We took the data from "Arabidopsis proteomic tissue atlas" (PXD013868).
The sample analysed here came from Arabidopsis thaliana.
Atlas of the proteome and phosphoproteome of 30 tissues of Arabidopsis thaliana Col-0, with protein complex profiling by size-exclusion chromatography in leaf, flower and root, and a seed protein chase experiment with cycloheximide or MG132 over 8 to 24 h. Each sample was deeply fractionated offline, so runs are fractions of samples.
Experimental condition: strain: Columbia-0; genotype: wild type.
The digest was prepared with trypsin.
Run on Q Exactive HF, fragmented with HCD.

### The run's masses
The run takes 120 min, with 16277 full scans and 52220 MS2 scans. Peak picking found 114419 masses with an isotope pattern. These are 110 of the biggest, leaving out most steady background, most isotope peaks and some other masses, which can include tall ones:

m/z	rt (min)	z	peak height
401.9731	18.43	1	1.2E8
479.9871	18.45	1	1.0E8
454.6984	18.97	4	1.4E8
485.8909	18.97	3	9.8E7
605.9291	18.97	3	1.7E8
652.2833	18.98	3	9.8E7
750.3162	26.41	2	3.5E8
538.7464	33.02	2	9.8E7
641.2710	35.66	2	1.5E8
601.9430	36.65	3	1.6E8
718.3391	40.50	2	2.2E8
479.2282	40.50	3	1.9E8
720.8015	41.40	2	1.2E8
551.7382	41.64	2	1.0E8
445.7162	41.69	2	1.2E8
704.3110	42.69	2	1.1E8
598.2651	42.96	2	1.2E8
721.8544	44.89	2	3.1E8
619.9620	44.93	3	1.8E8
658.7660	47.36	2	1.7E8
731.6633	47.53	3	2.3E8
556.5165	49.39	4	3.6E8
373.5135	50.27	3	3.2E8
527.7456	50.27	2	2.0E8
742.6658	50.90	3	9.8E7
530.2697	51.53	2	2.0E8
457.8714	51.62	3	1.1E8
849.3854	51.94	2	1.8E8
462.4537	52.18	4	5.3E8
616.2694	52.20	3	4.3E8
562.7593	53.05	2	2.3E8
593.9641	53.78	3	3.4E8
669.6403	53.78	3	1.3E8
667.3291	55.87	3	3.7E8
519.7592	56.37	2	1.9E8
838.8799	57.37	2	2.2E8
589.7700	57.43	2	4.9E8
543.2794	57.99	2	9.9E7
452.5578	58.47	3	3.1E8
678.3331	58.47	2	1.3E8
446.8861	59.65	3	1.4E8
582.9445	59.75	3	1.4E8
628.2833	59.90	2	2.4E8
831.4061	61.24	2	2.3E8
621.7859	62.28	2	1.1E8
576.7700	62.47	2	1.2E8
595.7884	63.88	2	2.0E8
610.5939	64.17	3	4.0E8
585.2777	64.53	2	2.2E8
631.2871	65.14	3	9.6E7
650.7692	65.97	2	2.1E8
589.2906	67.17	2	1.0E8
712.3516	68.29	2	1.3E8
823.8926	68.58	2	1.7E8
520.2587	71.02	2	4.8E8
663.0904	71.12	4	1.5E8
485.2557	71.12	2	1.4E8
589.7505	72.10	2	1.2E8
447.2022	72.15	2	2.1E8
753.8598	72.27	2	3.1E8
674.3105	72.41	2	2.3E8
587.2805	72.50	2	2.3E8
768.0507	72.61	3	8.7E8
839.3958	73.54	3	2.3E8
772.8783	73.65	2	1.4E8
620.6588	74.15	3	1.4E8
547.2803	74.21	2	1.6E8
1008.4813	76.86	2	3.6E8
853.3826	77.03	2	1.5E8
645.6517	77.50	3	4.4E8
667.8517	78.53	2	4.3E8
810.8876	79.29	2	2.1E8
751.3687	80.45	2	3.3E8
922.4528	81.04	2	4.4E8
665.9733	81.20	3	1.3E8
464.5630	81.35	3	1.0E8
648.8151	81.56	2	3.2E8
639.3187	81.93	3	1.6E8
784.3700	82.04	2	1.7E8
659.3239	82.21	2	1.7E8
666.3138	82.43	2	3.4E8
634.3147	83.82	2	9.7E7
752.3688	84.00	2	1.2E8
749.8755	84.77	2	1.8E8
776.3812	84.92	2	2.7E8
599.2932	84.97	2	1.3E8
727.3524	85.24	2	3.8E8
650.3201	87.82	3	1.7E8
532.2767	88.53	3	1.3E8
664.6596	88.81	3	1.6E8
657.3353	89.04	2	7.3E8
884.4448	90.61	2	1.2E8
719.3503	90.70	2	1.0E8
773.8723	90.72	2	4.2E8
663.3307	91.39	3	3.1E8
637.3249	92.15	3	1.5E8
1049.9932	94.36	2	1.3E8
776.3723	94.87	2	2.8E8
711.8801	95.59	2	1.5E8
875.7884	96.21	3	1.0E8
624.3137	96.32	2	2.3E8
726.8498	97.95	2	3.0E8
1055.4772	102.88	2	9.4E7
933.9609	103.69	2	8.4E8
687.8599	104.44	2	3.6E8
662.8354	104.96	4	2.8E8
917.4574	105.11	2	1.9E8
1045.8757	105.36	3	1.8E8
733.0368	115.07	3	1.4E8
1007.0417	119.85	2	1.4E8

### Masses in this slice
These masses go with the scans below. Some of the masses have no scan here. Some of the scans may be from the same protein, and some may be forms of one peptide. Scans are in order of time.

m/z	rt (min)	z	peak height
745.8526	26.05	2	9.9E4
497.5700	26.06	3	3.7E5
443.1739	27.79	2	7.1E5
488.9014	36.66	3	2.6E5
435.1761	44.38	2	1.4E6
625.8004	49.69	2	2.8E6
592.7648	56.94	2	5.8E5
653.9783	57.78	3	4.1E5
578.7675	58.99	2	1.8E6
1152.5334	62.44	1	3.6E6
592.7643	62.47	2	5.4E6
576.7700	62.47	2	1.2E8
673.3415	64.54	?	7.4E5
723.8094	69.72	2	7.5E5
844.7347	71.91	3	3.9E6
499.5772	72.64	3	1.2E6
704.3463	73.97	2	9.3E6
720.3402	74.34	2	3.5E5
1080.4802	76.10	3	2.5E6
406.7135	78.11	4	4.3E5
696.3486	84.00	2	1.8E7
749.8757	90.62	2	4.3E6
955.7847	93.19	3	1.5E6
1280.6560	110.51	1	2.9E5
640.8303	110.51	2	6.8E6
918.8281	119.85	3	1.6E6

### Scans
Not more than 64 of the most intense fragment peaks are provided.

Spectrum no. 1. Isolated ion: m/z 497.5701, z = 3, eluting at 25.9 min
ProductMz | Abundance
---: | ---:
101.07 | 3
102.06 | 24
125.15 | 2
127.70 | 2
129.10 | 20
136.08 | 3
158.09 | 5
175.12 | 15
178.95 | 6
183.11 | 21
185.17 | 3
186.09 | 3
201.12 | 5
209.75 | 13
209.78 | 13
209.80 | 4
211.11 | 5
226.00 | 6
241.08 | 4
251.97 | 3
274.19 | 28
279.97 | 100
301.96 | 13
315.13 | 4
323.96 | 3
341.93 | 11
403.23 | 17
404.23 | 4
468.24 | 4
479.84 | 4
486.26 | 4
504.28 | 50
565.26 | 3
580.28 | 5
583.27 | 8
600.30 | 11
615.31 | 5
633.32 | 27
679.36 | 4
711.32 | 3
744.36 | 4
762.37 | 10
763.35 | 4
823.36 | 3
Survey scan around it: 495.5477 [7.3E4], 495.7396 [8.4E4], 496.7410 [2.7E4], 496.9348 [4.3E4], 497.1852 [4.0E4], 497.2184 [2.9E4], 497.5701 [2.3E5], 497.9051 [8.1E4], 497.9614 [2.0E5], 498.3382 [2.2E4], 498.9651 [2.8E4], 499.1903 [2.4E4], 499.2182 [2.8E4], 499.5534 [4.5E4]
Peaks accounted for: Q immonium at 101.07, a1 at 102.06, y1-NH3 at 158.09, y1 at 175.12, a2 at 201.12, b2-H2O at 211.11, y2 at 274.19, y3 at 403.23, b4-H2O at 468.24, b4 at 486.26, y4 at 504.28, b5-H2O at 583.27, y5-H2O at 615.31, y5 at 633.32, b6-H2O at 711.32, y6-H2O at 744.36, y6 at 762.37
Suggested sequence: EVKEDQEETEVR (0.99)
Protein: Transcription factor TCP13 (TCP13, Q9S7W5)

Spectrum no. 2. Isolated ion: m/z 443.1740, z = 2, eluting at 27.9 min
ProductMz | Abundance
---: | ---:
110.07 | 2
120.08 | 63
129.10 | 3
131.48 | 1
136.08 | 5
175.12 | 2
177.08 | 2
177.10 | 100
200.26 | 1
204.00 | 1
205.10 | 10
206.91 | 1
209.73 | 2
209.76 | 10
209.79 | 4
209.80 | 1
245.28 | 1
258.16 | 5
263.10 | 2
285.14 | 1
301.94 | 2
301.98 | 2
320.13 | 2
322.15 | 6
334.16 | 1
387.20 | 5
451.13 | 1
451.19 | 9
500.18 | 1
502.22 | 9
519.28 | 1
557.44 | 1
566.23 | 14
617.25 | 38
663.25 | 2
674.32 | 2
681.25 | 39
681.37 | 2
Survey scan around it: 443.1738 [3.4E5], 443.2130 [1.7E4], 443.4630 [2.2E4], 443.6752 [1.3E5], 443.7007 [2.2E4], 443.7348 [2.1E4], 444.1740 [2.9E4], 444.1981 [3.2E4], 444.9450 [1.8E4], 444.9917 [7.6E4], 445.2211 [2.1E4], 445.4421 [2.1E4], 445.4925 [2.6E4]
Peaks accounted for: F immonium at 120.08, y1 at 175.12, a2 at 177.10, b2 at 205.10, y2-CH4SO at 258.16, internal-FD at 263.10, b3 at 320.13, y2 at 322.15, y3-CH4SO at 387.20, y3 at 451.19, y4-CH4SO at 502.22, y4 at 566.23, y5-CH4SO at 617.25, y5 at 681.25
Suggested sequence: GFDDEM[+15.9949]R (0.99)
Protein: Glutathione reductase, cytosolic (At3g24170, P48641)

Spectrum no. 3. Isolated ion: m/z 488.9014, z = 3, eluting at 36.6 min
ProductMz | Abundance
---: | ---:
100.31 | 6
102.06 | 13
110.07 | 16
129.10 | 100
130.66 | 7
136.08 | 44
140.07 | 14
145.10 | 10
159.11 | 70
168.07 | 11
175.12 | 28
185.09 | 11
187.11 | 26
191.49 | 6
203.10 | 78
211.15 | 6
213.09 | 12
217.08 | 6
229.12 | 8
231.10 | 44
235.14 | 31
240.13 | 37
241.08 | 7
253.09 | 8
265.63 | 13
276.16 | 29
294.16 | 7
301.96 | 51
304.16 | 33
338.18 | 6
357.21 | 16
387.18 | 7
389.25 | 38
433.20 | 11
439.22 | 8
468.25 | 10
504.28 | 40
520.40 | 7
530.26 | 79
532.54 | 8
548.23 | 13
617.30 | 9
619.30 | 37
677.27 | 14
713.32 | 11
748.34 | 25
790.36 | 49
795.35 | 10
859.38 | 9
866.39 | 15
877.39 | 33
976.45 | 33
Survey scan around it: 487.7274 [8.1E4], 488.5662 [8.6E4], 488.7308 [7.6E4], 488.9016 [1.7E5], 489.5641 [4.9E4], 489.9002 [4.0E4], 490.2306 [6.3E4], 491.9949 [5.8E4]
Peaks accounted for: E immonium at 102.06, y1 at 175.12, a2 at 203.10, b2-H2O at 213.09, b2 at 231.10, y2 at 276.16, b5++ at 294.16, internal-EKV at 357.21, y3 at 389.25, y4 at 504.28, y10++ at 617.30, y5 at 619.30, y6 at 748.34, y7-H2O at 859.38, y7 at 877.39, y8 at 976.45
Suggested sequence: TEEKVEEDDLTR isolated at M+1 (0.99)
Protein: ESCRT-related protein CHMP1A (CHMP1A, Q8LE58)

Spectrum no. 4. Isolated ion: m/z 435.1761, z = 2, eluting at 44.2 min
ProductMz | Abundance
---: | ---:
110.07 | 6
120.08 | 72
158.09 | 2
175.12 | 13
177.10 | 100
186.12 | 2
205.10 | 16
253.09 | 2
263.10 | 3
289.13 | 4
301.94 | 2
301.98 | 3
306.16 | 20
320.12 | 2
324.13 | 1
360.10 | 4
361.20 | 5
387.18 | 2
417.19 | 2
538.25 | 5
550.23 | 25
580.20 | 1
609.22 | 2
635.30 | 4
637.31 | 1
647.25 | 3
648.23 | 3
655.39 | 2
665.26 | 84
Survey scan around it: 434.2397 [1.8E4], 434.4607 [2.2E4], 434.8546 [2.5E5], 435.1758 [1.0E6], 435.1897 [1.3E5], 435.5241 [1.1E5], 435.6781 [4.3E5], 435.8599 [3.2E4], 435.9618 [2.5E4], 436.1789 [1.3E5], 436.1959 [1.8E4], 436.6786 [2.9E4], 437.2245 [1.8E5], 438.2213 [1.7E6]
Compared with scan 2, the neutral mass is about 16.00 Da lighter. The peaks in common include scan 2's b2, b3 and y1. Shifted by that mass: scan 2's y2 to 306.16, y4 to 550.23, y5 to 665.26.
Peaks accounted for: F immonium at 120.08, y1-NH3 at 158.09, y1 at 175.12, a2 at 177.10, b2 at 205.10, internal-FD at 263.10, y2-NH3 at 289.13, y2 at 306.16, b3 at 320.12, y5-H2O++ at 324.13, internal-DDE at 360.10, y3-H2O at 417.19, y4 at 550.23, y5-H2O at 647.25, y5-NH3 at 648.23, y5 at 665.26
Suggested sequence: GFDDEMR (0.95)
Protein: Glutathione reductase, cytosolic (At3g24170, P48641)

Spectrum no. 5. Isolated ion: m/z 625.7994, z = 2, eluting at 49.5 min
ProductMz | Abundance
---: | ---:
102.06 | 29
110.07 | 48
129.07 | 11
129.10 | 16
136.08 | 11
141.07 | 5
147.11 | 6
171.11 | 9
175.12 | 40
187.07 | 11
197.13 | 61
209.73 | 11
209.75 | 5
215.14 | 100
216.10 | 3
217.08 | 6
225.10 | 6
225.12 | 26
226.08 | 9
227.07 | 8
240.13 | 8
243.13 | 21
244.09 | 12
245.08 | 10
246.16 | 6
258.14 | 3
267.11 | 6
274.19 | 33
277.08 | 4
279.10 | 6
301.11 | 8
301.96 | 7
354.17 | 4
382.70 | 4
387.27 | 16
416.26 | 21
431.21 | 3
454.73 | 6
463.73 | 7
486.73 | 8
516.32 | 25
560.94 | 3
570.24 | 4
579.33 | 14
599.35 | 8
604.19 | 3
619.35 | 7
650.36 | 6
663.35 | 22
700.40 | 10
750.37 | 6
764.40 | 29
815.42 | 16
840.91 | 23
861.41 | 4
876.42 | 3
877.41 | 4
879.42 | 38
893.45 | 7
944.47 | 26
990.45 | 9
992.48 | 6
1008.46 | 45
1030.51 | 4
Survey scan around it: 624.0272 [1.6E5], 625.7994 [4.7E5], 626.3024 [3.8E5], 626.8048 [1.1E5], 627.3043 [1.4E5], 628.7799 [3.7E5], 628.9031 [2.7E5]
Peaks accounted for: a1 at 102.06, y1 at 175.12, a2 at 215.14, internal-DT at 217.08, b2-H2O at 225.12, internal-ED-H2O at 227.07, b2 at 243.13, internal-ED at 245.08, y2 at 274.19, internal-M[+15.9949]E at 277.08, b3-H2O at 354.17, y6++ at 382.70, y3 at 387.27, y7-H2O++ at 431.21, y4 at 516.32, b5-H2O at 570.24, y5-CH4SO at 599.35, y5 at 663.35, y6-CH4SO at 700.40, y6 at 764.40, y7-CH4SO at 815.42, y7-H2O at 861.41, y7 at 879.42, y8-CH4SO at 944.47, y8-H2O at 990.45, y8 at 1008.46
Suggested sequence: EIEDTM[+15.9949]EIVR (0.99)
Protein: Kinesin-like protein KIN-13A (KIN13A, Q940B8)

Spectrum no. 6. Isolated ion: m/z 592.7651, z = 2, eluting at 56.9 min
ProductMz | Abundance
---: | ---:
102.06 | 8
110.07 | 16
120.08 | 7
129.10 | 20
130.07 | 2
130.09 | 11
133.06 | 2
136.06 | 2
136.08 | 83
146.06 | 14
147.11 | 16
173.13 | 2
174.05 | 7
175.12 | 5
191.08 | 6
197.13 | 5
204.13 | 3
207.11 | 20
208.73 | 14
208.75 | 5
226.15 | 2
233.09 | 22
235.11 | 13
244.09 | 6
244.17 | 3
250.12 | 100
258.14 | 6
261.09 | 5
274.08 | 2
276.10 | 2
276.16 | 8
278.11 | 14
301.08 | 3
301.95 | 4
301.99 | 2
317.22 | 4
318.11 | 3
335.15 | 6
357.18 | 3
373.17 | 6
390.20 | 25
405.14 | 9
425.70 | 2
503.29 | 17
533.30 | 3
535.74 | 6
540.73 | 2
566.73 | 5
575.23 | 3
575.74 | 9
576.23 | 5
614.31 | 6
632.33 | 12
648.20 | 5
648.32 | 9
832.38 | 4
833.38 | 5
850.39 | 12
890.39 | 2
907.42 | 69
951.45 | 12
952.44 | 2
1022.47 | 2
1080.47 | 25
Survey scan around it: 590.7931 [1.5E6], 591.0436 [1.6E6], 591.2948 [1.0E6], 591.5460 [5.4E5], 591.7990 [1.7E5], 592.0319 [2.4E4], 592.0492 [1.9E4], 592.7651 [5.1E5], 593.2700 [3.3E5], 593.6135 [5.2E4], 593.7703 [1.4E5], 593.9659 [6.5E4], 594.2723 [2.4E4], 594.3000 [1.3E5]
Peaks accounted for: E immonium at 102.06, y1-H2O at 129.10, y1-NH3 at 130.09, Y immonium at 136.08, y1 at 147.11, internal-NE at 244.09, a2 at 250.12, y2-H2O at 258.14, b2-NH3 at 261.09, internal-GW[+31.9898] at 276.10, y2 at 276.16, b2 at 278.11, b3-NH3 at 318.11, internal-EIN at 357.18, y3-NH3 at 373.17, y3 at 390.20, internal-GW[+31.9898]E at 405.14, y4 at 503.29, y8++ at 535.74, y5-H2O at 614.31, y5 at 632.33, y6-H2O at 832.38, y6-NH3 at 833.38, y6 at 850.39, y7-NH3 at 890.39, y7 at 907.42
Suggested sequence: NYGW[+31.9898]EINEK (0.90)
Protein: Glutathione reductase, cytosolic (At3g24170, P48641)

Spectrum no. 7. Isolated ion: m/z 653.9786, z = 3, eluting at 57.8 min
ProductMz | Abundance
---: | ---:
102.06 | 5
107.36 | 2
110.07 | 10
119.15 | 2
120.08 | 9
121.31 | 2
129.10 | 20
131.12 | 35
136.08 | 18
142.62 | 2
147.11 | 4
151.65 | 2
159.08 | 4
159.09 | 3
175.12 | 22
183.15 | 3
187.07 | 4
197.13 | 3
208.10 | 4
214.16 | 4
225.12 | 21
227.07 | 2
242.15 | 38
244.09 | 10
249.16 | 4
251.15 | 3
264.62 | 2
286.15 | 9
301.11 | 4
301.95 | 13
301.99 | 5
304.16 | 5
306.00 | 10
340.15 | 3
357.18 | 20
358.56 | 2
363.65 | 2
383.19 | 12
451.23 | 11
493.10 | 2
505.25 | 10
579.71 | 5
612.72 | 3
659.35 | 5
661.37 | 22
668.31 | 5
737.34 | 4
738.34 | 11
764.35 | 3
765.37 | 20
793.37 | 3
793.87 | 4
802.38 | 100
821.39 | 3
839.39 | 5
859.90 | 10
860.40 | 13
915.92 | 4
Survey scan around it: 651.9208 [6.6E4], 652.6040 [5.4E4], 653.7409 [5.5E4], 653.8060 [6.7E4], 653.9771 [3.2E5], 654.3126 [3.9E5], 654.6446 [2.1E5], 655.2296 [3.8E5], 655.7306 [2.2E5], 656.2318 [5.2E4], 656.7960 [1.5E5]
Peaks accounted for: E immonium at 102.06, Y immonium at 136.08, W immonium at 159.09, y1 at 175.12, a2 at 214.16, b2-NH3 at 225.12, b2 at 242.15, internal-QD at 244.09, internal-RE at 286.15, b3-NH3 at 340.15, b3 at 357.18, y6++ at 383.19, y4 at 505.25, y5 at 668.31, internal-PPREEE at 738.34, y6 at 765.37, y13-H2O++ at 793.37, y13-NH3++ at 793.87, y13++ at 802.38, y14++ at 859.90, y14++ isotope at 860.40
Suggested sequence: LQDPPREEETPYSGWR (0.90)
Protein: Mechanosensitive ion channel protein 8 (MSL8, F4IME2)

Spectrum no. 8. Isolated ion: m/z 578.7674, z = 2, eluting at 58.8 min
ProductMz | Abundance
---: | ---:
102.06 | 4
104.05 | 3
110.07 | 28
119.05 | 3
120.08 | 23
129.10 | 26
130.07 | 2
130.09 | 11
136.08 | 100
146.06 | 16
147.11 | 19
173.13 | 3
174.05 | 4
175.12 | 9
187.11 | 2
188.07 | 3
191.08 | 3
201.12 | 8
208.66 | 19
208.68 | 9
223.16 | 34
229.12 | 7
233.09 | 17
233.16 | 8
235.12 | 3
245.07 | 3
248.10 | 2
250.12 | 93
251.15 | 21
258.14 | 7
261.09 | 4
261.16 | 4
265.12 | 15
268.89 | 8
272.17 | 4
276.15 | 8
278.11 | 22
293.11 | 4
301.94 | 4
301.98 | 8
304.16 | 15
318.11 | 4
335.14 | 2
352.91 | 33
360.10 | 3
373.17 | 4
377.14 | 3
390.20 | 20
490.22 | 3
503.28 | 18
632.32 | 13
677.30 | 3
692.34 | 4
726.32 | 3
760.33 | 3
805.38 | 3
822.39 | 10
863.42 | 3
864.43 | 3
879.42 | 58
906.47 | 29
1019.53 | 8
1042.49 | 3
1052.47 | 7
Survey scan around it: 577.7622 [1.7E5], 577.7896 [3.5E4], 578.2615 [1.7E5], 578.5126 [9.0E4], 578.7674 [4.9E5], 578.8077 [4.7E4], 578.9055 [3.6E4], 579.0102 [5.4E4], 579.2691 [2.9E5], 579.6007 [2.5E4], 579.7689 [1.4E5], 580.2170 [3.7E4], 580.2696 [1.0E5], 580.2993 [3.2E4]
Against scan 6, this peptide measures about 28.00 Da lighter. Shared peaks include scan 6's b2, y1, y2, y3, y4 and y5. Moved by the same mass: that scan's y6 to 822.39, y7 to 879.42.
Peaks accounted for: E immonium at 102.06, y1-H2O at 129.10, y1-NH3 at 130.09, Y immonium at 136.08, y1 at 147.11, internal-GW[+3.9949] at 248.10, a2 at 250.12, y2-H2O at 258.14, b2-NH3 at 261.09, y2 at 276.15, b2 at 278.11, b3-NH3 at 318.11, b3 at 335.14, y3-NH3 at 373.17, internal-GW[+3.9949]E at 377.14, y3 at 390.20, y4 at 503.28, y5 at 632.32, y6-NH3 at 805.38, y6 at 822.39, y7 at 879.42, y8 at 1042.49
Suggested sequence: NYGW[+3.9949]EINEK (0.90)
Protein: Glutathione reductase, cytosolic (At3g24170, P48641)

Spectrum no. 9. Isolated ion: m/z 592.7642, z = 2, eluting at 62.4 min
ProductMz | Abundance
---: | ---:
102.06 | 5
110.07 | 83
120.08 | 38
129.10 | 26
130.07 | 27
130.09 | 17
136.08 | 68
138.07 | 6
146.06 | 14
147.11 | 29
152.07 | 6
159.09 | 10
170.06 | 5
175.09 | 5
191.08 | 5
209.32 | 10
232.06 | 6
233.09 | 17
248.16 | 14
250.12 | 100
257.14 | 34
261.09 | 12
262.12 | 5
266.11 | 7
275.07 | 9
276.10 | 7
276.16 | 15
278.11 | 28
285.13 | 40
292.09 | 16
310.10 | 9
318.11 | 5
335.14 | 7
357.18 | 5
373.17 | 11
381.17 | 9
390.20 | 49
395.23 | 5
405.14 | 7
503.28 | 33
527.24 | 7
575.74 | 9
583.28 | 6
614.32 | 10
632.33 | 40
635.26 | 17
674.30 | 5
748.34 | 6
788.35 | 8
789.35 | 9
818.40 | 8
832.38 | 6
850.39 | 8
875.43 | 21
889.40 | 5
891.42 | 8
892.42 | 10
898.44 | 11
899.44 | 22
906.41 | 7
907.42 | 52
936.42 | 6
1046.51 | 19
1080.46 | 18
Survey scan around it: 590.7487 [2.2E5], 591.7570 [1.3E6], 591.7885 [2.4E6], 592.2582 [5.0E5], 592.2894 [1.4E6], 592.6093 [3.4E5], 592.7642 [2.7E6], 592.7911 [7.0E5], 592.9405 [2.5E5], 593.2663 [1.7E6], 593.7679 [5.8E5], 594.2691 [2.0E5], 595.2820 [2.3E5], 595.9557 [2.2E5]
The same precursor as scan 6, but 5 min later. Shared peaks include that scan's b2, y1, y2, y3, y4, y5, y6 and y7.
Peaks accounted for: E immonium at 102.06, y1-H2O at 129.10, y1-NH3 at 130.09, Y immonium at 136.08, y1 at 147.11, W immonium at 159.09, a2 at 250.12, b2-NH3 at 261.09, y2 at 276.16, b2 at 278.11, b3-NH3 at 318.11, b3 at 335.14, internal-EIN at 357.18, y3-NH3 at 373.17, y3 at 390.20, internal-GW[+31.9898]E at 405.14, y4 at 503.28, y5-H2O at 614.32, y5 at 632.33, y6-H2O at 832.38, y6 at 850.39, y7-H2O at 889.40, y7 at 907.42
Suggested sequence: NYGW[+31.9898]EINEK (0.90)
Protein: Glutathione reductase, cytosolic (At3g24170, P48641)

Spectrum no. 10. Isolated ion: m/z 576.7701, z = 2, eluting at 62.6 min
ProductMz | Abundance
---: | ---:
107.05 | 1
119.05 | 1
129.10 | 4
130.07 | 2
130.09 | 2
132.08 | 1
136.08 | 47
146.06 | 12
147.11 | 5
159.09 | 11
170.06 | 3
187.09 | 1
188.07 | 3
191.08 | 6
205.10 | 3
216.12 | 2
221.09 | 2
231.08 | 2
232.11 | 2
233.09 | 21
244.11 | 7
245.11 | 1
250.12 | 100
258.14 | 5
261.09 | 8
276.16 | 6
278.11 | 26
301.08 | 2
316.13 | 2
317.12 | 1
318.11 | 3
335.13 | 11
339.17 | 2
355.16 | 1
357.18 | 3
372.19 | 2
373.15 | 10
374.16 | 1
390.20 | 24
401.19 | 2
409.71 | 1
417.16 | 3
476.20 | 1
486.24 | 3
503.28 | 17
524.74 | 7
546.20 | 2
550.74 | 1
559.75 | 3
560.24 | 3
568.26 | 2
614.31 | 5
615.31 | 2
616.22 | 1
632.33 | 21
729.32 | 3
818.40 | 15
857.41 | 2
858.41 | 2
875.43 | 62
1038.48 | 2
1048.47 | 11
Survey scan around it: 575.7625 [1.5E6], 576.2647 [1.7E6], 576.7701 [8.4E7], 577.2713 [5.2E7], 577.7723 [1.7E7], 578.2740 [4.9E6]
Compared with scan 8, this peptide measures about 3.99 Da lighter. Recurring here: that scan's b2, b3, y1, y2, y3, y4 and y5. Shifted by that mass: that scan's y6 to 818.40, y7 to 875.43, y8 to 1038.48.
Peaks accounted for: y1-H2O at 129.10, y1-NH3 at 130.09, Y immonium at 136.08, y1 at 147.11, W immonium at 159.09, internal-YG at 221.09, a2 at 250.12, y2-H2O at 258.14, b2-NH3 at 261.09, y2 at 276.16, b2 at 278.11, internal-WE at 316.13, b3-H2O at 317.12, b3-NH3 at 318.11, b3 at 335.13, internal-EIN-H2O at 339.17, internal-EIN at 357.18, y3-H2O at 372.19, internal-GWE at 373.15, y3 at 390.20, y6-NH3++ at 401.19, y6++ at 409.71, y4 at 503.28, y5-H2O at 614.31, y5 at 632.33, y6 at 818.40, y7-H2O at 857.41, y7 at 875.43, y8 at 1038.48
Suggested sequence: NYGWEINEK (0.99)
Protein: Glutathione reductase, cytosolic (At3g24170, P48641)

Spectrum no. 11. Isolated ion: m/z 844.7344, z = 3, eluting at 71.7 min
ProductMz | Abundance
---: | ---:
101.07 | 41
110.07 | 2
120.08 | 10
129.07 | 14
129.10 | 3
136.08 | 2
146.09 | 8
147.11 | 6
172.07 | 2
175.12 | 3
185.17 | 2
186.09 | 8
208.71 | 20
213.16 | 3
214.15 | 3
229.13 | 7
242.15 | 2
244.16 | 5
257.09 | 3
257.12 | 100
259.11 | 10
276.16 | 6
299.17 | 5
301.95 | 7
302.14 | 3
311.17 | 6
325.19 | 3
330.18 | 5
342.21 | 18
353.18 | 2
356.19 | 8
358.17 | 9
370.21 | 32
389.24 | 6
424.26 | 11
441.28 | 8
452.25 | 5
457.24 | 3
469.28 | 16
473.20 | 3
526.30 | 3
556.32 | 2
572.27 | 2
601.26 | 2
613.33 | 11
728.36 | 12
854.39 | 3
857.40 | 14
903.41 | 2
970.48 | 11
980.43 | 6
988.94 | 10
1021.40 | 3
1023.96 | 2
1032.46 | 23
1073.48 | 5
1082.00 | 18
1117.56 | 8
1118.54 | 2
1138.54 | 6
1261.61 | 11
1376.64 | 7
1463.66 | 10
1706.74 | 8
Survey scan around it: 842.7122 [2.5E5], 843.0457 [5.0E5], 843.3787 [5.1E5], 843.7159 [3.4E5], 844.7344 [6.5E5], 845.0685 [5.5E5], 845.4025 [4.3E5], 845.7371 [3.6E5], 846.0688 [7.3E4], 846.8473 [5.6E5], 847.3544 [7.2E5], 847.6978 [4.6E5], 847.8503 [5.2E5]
Peaks accounted for: a2 at 101.07, H immonium at 110.07, F immonium at 120.08, b2 at 129.07, y1-H2O at 129.10, y1 at 147.11, internal-GN at 172.07, internal-IV-CO at 185.17, internal-GQ at 186.09, internal-IV at 213.16, internal-QI-CO at 214.15, a3 at 229.13, internal-QI at 242.15, b3 at 257.12, internal-SGN at 259.11, y2 at 276.16, internal-GQI at 299.17, a4 at 342.21, b4-NH3 at 353.18, internal-VSGN at 358.17, b4 at 370.21, y3 at 389.24, a5 at 441.28, b5-NH3 at 452.25, b5 at 469.28, y4 at 526.30, b7 at 613.33, y6 at 728.36, y7 at 857.40, y16++ at 903.41, y8 at 970.48, y18-NH3++ at 980.43, y18++ at 988.94, y19++ at 1032.46, y20-NH3++ at 1073.48, y20++ at 1082.00, y9 at 1117.56, y21++ at 1138.54, y11 at 1261.61, y12 at 1376.64, y13 at 1463.66, y15 at 1706.74
Suggested sequence: AGQIVSGNVDQSDGSFLEDSHLEK (0.99)
Protein: Ferredoxin-3, chloroplastic (FD3, Q9ZQG8)

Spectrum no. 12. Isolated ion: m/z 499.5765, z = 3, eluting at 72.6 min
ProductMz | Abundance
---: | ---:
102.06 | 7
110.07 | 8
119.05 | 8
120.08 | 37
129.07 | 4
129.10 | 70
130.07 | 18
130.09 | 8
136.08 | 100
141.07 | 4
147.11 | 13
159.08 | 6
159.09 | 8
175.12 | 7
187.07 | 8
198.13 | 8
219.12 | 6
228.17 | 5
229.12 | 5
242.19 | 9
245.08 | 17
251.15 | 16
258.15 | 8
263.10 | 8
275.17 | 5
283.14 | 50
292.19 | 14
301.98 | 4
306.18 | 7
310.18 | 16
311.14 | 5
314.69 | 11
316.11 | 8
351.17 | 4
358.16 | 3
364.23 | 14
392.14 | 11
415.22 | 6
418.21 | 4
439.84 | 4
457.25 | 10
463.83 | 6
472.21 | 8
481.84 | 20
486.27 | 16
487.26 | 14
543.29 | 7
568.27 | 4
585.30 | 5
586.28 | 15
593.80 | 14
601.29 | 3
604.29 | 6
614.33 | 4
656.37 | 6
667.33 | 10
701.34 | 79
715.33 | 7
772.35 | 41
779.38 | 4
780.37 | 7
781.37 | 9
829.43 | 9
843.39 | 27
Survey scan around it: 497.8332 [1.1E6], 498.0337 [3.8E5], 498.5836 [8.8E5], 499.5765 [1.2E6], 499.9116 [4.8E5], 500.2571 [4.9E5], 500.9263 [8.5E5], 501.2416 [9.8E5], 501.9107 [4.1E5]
Peaks accounted for: E immonium at 102.06, F immonium at 120.08, Y immonium at 136.08, W immonium at 159.09, y1 at 175.12, a2 at 283.14, b2 at 311.14, y5++ at 351.17, internal-DEL at 358.16, internal-FDE at 392.14, y6++ at 415.22, y3 at 418.21, y9++ at 593.80, y4 at 604.29, y10++ at 667.33, y5 at 701.34, y6 at 829.43
Suggested sequence: YFDELKPWNER (0.99)
Protein: glutamate dehydrogenase (NADP(+)) (At1g51720, F4I9M9)

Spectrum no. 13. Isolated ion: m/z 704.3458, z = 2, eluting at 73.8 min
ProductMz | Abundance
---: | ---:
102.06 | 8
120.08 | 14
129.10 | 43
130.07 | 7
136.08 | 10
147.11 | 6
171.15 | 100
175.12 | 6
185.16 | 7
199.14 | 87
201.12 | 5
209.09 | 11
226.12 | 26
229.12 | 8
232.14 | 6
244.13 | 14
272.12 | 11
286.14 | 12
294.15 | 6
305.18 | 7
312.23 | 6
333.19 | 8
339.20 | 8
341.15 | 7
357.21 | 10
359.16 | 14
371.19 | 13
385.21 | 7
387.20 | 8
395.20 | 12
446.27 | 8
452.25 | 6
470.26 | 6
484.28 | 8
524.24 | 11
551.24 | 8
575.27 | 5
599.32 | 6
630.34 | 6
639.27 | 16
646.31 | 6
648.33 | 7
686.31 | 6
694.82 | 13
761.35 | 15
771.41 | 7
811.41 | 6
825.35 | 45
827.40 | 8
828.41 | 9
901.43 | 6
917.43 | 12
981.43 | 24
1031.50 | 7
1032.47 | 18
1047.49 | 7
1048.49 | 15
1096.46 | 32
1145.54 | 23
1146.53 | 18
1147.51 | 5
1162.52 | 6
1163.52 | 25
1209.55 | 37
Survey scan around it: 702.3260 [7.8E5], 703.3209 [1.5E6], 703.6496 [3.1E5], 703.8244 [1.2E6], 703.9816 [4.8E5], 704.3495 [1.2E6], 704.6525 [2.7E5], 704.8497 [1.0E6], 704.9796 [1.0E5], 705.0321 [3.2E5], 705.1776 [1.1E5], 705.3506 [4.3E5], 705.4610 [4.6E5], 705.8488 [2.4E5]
Peaks accounted for: E immonium at 102.06, y1-H2O at 129.10, y1 at 147.11, a2 at 171.15, b2 at 199.14, internal-ID-CO at 201.12, internal-ID at 229.12, internal-DGV at 272.12, internal-IDG at 286.14, y2 at 294.15, b3 at 312.23, internal-VIDG at 385.21, y3 at 395.20, b5 at 484.28, y4 at 524.24, y5-CH4SO at 575.27, y5 at 639.27, y6-CH4SO at 761.35, y6 at 825.35, y8-CH4SO at 917.43, y8 at 981.43, y9-CH4SO at 1032.47, y9 at 1096.46, y10-CH4SO at 1145.54, y10 at 1209.55
Suggested sequence: VVIDGVWDETM[+15.9949]K (0.99)
Protein: Subtilisin-like protease SBT4.15 (SBT4.15, Q9LZS6)
Apparently also in the isolation window: KAFNEGMEDGEETAFFGTK (3+), giving y3 at 305.18, y4 at 452.25, y5 at 599.32, y7 at 771.41

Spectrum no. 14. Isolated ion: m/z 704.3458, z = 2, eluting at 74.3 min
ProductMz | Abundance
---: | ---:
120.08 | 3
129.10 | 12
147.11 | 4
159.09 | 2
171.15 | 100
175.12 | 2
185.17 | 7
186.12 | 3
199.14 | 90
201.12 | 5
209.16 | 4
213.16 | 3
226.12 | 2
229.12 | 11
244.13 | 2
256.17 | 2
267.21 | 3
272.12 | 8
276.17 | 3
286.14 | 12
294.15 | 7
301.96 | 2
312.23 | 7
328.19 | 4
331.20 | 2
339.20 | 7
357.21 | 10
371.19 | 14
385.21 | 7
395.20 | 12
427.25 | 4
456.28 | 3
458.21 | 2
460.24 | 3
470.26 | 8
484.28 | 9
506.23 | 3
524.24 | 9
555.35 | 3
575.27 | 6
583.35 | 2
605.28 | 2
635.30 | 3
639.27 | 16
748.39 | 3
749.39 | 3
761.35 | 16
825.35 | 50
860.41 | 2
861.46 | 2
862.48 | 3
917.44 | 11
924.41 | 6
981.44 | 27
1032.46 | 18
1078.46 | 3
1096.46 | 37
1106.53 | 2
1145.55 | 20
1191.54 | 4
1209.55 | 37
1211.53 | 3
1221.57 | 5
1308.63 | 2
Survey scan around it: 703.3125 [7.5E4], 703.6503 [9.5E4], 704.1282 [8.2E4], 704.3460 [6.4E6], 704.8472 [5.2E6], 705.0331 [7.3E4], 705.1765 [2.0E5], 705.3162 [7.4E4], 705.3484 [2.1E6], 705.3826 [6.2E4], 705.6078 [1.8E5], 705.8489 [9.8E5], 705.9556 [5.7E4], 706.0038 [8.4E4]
Same precursor as scan 13. Recurring here: scan 13's y2, y3, y4, y5, y6, y8, y9 and y10.
Peaks accounted for: y1-H2O at 129.10, y1 at 147.11, W immonium at 159.09, a2 at 171.15, internal-VI-CO at 185.17, b2 at 199.14, internal-ID-CO at 201.12, internal-VI at 213.16, internal-ID at 229.12, internal-DGV at 272.12, internal-IDG at 286.14, y2 at 294.15, b3 at 312.23, internal-VID at 328.19, y3-CH4SO at 331.20, internal-VIDG at 385.21, y3 at 395.20, b4 at 427.25, a5 at 456.28, internal-DGVW at 458.21, y4-CH4SO at 460.24, b5 at 484.28, y4-H2O at 506.23, y4 at 524.24, a6 at 555.35, y5-CH4SO at 575.27, b6 at 583.35, y10++ at 605.28, y5 at 639.27, y6-CH4SO at 761.35, y6 at 825.35, y7-CH4SO at 860.41, y8-CH4SO at 917.44, y7 at 924.41, y8 at 981.44, y9-CH4SO at 1032.46, y9-H2O at 1078.46, y9 at 1096.46, y10-CH4SO at 1145.55, y10-H2O at 1191.54, y10 at 1209.55
Suggested sequence: VVIDGVWDETM[+15.9949]K (0.99)
Protein: Subtilisin-like protease SBT4.15 (SBT4.15, Q9LZS6)

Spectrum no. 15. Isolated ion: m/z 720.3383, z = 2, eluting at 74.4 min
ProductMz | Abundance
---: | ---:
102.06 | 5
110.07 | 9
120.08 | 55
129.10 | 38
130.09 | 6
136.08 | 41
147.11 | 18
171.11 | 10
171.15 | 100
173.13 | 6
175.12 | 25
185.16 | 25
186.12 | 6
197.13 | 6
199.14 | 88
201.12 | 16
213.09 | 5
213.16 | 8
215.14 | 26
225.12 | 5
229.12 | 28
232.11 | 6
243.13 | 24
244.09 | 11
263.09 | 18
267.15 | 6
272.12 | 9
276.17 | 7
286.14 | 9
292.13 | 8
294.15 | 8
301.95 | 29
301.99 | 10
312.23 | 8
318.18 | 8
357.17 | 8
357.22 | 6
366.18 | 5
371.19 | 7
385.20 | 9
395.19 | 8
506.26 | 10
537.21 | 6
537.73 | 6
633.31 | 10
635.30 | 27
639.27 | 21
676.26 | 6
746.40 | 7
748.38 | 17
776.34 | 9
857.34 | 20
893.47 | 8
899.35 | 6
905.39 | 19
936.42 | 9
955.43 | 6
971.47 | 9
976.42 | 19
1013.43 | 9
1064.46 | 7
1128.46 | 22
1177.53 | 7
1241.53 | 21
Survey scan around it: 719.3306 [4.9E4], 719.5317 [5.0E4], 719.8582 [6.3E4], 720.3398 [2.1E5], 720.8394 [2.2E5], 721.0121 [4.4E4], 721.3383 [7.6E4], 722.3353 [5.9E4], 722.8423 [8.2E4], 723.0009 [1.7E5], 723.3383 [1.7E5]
Relative to scan 13, this peptide measures about 31.98 Da heavier. Recurring here: that scan's b2, b3, y1, y2, y3 and y5. Moved by the same mass: that scan's y6 to 857.34, y8 to 1013.43, y9 to 1128.46, y10 to 1241.53.
Peaks accounted for: E immonium at 102.06, y1-H2O at 129.10, y1-NH3 at 130.09, y1 at 147.11, a2 at 171.15, b2 at 199.14, internal-DGV at 272.12, internal-IDG at 286.14, y2 at 294.15, b3 at 312.23, y3 at 395.19, y5 at 639.27, y6 at 857.34, y8 at 1013.43, y9-CH4SO at 1064.46, y9 at 1128.46, y10 at 1241.53
Suggested sequence: VVIDGVW[+31.9898]DETM[+15.9949]K (0.90)
Protein: Subtilisin-like protease SBT4.15 (SBT4.15, Q9LZS6)

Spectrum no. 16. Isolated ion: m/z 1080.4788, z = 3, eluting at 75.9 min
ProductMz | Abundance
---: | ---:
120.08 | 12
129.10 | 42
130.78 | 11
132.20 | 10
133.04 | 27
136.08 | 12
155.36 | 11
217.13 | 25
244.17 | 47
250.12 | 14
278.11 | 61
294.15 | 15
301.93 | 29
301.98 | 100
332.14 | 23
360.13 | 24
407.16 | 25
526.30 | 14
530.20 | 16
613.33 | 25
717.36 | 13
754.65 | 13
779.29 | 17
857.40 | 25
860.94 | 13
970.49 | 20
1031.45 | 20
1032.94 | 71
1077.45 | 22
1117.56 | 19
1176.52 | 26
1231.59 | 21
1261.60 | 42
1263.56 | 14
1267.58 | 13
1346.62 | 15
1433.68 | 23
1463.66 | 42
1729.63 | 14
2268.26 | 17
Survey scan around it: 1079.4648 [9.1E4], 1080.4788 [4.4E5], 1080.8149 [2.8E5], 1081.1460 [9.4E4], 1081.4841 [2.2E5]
Against scan 11, the neutral mass is about 707.23 Da heavier. Shared peaks include scan 11's y4, y7, y8, y9, y11 and y13. Moved by the same mass: scan 11's b4 to 1077.45 (b11 here), b5 to 1176.52 (b12 here).
Peaks accounted for: F immonium at 120.08, y1-H2O at 129.10, C(cam) immonium at 133.04, a4 at 332.14, b4 at 360.13, internal-DGSF at 407.16, y4 at 526.30, b6-H2O at 530.20, y5 at 613.33, b8 at 779.29, y7 at 857.40, y8 at 970.49, b11 at 1077.45, y9 at 1117.56, b12 at 1176.52, y11 at 1261.60, b13 at 1263.56, y25++ at 1346.62, y13 at 1463.66
Suggested sequence: AGAC[+57.0215]STC[+57.0215]AGQIVSGNVDQSDGSFLEDSHLEK (0.90)
Protein: Ferredoxin-3, chloroplastic (FD3, Q9ZQG8)

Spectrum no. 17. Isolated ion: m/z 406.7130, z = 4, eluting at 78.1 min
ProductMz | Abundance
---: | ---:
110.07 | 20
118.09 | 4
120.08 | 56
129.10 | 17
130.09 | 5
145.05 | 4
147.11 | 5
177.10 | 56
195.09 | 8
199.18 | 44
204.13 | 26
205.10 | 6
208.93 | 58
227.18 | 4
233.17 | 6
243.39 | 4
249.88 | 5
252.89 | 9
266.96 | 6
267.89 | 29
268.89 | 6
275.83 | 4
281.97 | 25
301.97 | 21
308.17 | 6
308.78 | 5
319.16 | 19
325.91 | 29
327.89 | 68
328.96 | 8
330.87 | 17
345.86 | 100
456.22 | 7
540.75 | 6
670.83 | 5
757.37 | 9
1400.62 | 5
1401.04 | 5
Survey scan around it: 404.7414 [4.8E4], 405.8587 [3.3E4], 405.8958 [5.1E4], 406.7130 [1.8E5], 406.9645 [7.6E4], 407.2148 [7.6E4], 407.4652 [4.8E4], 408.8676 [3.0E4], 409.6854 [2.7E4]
Peaks accounted for: nothing assigned
Suggested sequence: no peptide assigned

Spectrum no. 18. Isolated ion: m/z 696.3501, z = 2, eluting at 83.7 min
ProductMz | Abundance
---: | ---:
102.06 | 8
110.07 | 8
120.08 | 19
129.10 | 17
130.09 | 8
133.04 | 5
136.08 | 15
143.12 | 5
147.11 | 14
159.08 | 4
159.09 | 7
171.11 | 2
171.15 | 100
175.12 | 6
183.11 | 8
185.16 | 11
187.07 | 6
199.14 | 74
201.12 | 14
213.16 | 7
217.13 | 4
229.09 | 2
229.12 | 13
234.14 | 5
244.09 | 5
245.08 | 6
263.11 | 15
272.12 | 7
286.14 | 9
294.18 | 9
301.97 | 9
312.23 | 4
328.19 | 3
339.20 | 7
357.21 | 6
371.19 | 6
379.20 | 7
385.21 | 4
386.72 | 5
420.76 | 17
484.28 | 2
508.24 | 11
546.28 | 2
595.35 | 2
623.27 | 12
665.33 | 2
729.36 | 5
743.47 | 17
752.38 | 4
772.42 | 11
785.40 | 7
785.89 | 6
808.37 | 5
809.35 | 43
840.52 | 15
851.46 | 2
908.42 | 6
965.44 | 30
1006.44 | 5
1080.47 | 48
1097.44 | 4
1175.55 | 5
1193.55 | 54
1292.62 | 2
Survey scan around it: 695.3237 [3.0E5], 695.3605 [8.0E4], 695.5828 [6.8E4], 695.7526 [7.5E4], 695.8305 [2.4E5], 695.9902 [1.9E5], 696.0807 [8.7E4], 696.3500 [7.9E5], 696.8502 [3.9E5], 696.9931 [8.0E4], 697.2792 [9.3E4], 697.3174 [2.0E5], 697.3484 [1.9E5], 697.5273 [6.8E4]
Against scan 13, the neutral mass is about 15.99 Da lighter. Recurring here: that scan's b2, b3, b5 and y1. Moved by the same mass: that scan's y3 to 379.20, y4 to 508.24, y5 to 623.27, y6 to 809.35, y8 to 965.44.
Peaks accounted for: E immonium at 102.06, y1-H2O at 129.10, y1-NH3 at 130.09, y1 at 147.11, W immonium at 159.09, a2 at 171.15, internal-VI-CO at 185.16, b2 at 199.14, internal-ID-CO at 201.12, internal-VI at 213.16, internal-ID at 229.12, internal-DE at 245.08, internal-DGV at 272.12, internal-IDG at 286.14, b3 at 312.23, internal-VID at 328.19, y3 at 379.20, internal-VIDG at 385.21, b5 at 484.28, y4 at 508.24, y5 at 623.27, y6 at 809.35, y7 at 908.42, y8 at 965.44, y9 at 1080.47, y10-H2O at 1175.55, y10 at 1193.55, y11 at 1292.62
Suggested sequence: VVIDGVWDETMK (0.99)
Protein: Subtilisin-like protease SBT4.15 (SBT4.15, Q9LZS6)

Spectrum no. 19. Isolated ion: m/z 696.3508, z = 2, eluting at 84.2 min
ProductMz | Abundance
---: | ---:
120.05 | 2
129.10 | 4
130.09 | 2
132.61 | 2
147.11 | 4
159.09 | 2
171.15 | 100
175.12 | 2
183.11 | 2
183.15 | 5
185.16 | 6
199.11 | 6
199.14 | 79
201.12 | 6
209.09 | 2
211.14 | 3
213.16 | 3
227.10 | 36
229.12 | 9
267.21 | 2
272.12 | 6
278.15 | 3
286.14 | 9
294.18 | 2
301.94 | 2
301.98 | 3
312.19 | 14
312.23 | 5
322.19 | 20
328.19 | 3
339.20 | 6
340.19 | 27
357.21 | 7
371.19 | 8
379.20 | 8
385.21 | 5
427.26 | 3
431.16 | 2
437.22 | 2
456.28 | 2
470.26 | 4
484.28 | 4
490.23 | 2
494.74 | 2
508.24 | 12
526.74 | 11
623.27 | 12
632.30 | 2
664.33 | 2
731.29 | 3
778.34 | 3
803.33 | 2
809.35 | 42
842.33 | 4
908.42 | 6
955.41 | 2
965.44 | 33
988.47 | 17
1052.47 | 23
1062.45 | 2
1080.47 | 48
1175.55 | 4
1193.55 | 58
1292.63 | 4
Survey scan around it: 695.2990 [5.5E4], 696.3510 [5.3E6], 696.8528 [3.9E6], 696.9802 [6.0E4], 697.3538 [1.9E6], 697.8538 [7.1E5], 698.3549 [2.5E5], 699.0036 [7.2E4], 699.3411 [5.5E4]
Same precursor as scan 18. Shared peaks include scan 18's y4, y5, y6, y7, y8, y9, y10 and y11.
Peaks accounted for: y1-H2O at 129.10, y1-NH3 at 130.09, y1 at 147.11, W immonium at 159.09, a2 at 171.15, internal-VI-CO at 185.16, b2 at 199.14, internal-ID-CO at 201.12, internal-VI at 213.16, internal-ID at 229.12, internal-DGV at 272.12, y2 at 278.15, internal-IDG at 286.14, b3 at 312.23, internal-VID at 328.19, y3 at 379.20, internal-VIDG at 385.21, b4 at 427.26, internal-WDE at 431.16, a5 at 456.28, b5 at 484.28, y4-H2O at 490.23, y4 at 508.24, y5 at 623.27, y6 at 809.35, y7 at 908.42, y8 at 965.44, y9-H2O at 1062.45, y9 at 1080.47, y10-H2O at 1175.55, y10 at 1193.55, y11 at 1292.63
Suggested sequence: VVIDGVWDETMK (0.99)
Protein: Subtilisin-like protease SBT4.15 (SBT4.15, Q9LZS6)

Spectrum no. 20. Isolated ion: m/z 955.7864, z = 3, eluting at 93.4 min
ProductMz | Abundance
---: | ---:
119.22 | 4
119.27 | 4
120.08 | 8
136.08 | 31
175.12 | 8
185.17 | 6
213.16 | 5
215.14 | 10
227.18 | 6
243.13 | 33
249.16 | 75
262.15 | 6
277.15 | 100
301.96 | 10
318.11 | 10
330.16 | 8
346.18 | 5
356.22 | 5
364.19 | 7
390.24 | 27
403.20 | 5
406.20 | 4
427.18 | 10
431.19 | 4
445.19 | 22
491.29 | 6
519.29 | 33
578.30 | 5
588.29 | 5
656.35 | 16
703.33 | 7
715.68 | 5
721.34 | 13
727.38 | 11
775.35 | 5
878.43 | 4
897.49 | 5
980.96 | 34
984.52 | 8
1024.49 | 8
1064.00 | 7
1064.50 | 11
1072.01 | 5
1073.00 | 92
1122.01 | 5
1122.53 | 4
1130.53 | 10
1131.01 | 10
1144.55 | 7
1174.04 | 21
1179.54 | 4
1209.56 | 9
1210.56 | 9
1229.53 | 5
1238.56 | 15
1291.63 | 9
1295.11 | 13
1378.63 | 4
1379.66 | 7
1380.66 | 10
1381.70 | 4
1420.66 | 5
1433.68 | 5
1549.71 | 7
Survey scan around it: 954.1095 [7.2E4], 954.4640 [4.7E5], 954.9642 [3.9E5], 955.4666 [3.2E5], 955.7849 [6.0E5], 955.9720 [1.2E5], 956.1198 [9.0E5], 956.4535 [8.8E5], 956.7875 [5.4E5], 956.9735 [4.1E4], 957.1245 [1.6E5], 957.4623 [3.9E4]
Peaks accounted for: F immonium at 120.08, Y immonium at 136.08, y1 at 175.12, internal-LE-CO at 215.14, internal-LL at 227.18, internal-LE at 243.13, a2 at 249.16, y2 at 262.15, b2 at 277.15, internal-LES at 330.16, internal-LLE at 356.22, b3 at 390.24, internal-LESD at 445.19, a4 at 491.29, b4 at 519.29, b5-H2O at 588.29, y6 at 656.35, b6-H2O at 703.33, b6 at 721.34, y7 at 727.38, y14++ at 775.35, y9 at 897.49, y18++ at 980.96, y10 at 984.52, y19++ at 1024.49, y20-H2O++ at 1064.00, y20-NH3++ at 1064.50, y20++ at 1073.00, y21-NH3++ at 1122.01, y21++ at 1130.53, y11 at 1144.55, b21++ at 1174.04, y23-H2O++ at 1229.53, y23++ at 1238.56, y12 at 1291.63, y24++ at 1295.11, y13 at 1420.66, y14 at 1549.71
Suggested sequence: YLLESDPSPNSIEEFC[+57.0215]SGLAHGTVSR (0.99)
Protein: Protein disulfide isomerase-like 1-5 (PDIL1-5, A3KPF5)

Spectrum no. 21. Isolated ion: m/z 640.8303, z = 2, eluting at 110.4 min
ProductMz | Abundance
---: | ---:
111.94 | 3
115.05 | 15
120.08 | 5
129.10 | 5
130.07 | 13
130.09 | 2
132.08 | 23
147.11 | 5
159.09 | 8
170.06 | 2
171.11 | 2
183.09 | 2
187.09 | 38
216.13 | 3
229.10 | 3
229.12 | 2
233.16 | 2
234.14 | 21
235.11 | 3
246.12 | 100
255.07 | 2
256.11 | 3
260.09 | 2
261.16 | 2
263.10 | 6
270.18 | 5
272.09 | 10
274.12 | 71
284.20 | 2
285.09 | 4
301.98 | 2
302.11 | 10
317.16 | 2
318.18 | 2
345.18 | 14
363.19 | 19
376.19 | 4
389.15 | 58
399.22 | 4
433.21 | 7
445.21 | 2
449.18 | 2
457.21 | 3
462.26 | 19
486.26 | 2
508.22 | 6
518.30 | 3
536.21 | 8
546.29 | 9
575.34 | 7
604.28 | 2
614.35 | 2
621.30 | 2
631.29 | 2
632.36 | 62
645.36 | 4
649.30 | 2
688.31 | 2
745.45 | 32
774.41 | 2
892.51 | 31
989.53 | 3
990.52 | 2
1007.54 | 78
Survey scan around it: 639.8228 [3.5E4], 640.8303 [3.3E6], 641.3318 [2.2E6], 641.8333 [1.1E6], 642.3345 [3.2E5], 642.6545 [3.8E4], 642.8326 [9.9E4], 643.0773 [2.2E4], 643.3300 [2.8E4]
Peaks accounted for: F immonium at 120.08, y1-H2O at 129.10, y1-NH3 at 130.09, y1 at 147.11, W immonium at 159.09, internal-LG at 171.11, y2-H2O at 216.13, internal-VE at 229.12, internal-FL-CO at 233.16, y2 at 234.14, internal-DF-CO at 235.11, a2 at 246.12, b2-H2O at 256.11, internal-FL at 261.16, internal-DF at 263.10, internal-GLV at 270.18, b2 at 274.12, internal-LGL at 284.20, internal-WD at 302.11, internal-FLG at 318.18, y3-H2O at 345.18, y3 at 363.19, internal-DFL at 376.19, b3 at 389.15, internal-GLVE at 399.22, internal-DFLG at 433.21, internal-WDF at 449.18, y4 at 462.26, a4 at 508.22, b4 at 536.21, y5 at 575.34, y6-H2O at 614.35, a5 at 621.30, b5-H2O at 631.29, y6 at 632.36, b5 at 649.30, b6-H2O at 688.31, y7 at 745.45, y8 at 892.51, y9-H2O at 989.53, y9-NH3 at 990.52, y9 at 1007.54
Suggested sequence: SWDFLGLVESK (0.99)
Protein: Subtilisin-like protease SBT4.15 (SBT4.15, Q9LZS6)

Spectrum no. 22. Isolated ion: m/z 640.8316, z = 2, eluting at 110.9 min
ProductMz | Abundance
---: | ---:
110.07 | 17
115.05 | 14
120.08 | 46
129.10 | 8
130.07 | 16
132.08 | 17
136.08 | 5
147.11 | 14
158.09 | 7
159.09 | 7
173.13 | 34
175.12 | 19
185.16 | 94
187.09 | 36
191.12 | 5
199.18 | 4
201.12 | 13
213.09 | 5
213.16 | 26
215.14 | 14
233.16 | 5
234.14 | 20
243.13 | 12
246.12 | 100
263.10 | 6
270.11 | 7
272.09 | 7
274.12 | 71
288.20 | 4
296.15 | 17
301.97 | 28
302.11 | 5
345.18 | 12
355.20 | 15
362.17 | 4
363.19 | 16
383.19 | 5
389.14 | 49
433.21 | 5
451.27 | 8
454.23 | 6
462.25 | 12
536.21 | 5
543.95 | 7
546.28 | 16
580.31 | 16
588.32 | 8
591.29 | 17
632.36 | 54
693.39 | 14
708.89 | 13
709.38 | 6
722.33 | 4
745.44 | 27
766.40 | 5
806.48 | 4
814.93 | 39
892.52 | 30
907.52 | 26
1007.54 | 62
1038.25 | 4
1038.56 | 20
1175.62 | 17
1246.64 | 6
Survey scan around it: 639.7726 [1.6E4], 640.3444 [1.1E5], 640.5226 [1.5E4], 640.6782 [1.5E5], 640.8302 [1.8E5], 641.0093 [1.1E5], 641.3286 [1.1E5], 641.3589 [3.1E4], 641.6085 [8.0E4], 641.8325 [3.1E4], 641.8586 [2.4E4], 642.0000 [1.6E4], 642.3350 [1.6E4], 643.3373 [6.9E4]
The same precursor as scan 21. Shared peaks include scan 21's y1, y2, y3, y4, y6, y7, y8 and y9.
Peaks accounted for: F immonium at 120.08, y1-H2O at 129.10, y1 at 147.11, W immonium at 159.09, internal-LV-CO at 185.16, internal-LV at 213.16, y2 at 234.14, a2 at 246.12, internal-DF at 263.10, b2 at 274.12, internal-WD at 302.11, y3-H2O at 345.18, y3 at 363.19, b3 at 389.14, internal-DFLG at 433.21, y4 at 462.25, b4 at 536.21, y10-H2O++ at 588.32, y6 at 632.36, y7 at 745.44, y8 at 892.52, y9 at 1007.54, y10-H2O at 1175.62
Suggested sequence: SWDFLGLVESK (0.99)
Protein: Subtilisin-like protease SBT4.15 (SBT4.15, Q9LZS6)

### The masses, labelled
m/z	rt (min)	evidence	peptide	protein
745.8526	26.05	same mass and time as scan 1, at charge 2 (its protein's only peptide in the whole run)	EVKEDQEETEVR	TCP13 (rests on one peptide)
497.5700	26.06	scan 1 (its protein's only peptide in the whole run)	EVKEDQEETEVR	TCP13 (rests on one peptide)
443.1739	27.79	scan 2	GFDDEM[+15.9949]R	At3g24170
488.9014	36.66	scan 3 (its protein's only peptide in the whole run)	TEEKVEEDDLTR isolated at M+1	CHMP1A (rests on one peptide)
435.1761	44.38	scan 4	GFDDEMR	At3g24170
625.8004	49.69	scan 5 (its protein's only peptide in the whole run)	EIEDTM[+15.9949]EIVR	KIN13A (rests on one peptide)
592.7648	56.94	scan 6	NYGW[+31.9898]EINEK	At3g24170
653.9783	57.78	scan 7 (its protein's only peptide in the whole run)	LQDPPREEETPYSGWR	MSL8 (rests on one peptide)
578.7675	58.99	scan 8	NYGW[+3.9949]EINEK	At3g24170
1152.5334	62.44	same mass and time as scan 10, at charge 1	NYGWEINEK	At3g24170
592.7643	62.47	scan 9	NYGW[+31.9898]EINEK	At3g24170
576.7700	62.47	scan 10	NYGWEINEK	At3g24170
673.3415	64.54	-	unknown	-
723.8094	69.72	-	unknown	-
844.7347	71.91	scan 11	AGQIVSGNVDQSDGSFLEDSHLEK	FD3
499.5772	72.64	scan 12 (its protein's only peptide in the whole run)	YFDELKPWNER	glutamate dehydrogenase (NADP(+)) (F4I9M9) (rests on one peptide)
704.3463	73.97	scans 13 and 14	VVIDGVWDETM[+15.9949]K	SBT4.15
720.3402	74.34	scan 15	VVIDGVW[+31.9898]DETM[+15.9949]K	SBT4.15
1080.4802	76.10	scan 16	AGAC[+57.0215]STC[+57.0215]AGQIVSGNVDQSDGSFLEDSHLEK	FD3
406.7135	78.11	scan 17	unknown	-
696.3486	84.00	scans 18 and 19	VVIDGVWDETMK	SBT4.15
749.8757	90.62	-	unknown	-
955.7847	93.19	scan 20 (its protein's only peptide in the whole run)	YLLESDPSPNSIEEFC[+57.0215]SGLAHGTVSR	PDIL1-5 (rests on one peptide)
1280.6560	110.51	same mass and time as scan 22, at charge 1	SWDFLGLVESK	SBT4.15
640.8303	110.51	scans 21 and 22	SWDFLGLVESK	SBT4.15
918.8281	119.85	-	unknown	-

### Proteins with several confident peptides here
- Scans 2, 4, 6, 8, 9 and 10: 2 peptides of Glutathione reductase, cytosolic (At3g24170, P48641). These scans cover residues 99-107 and 241-247 of its 499 residues.
- Scans 11 and 16: 2 peptides of Ferredoxin-3, chloroplastic (FD3, Q9ZQG8). These scans cover residues 100-130 of its 155 residues.
- Scans 13, 14, 15, 18, 19, 21 and 22: 2 peptides of Subtilisin-like protease SBT4.15 (SBT4.15, Q9LZS6). These scans cover residues 117-127 and 724-735 of its 766 residues.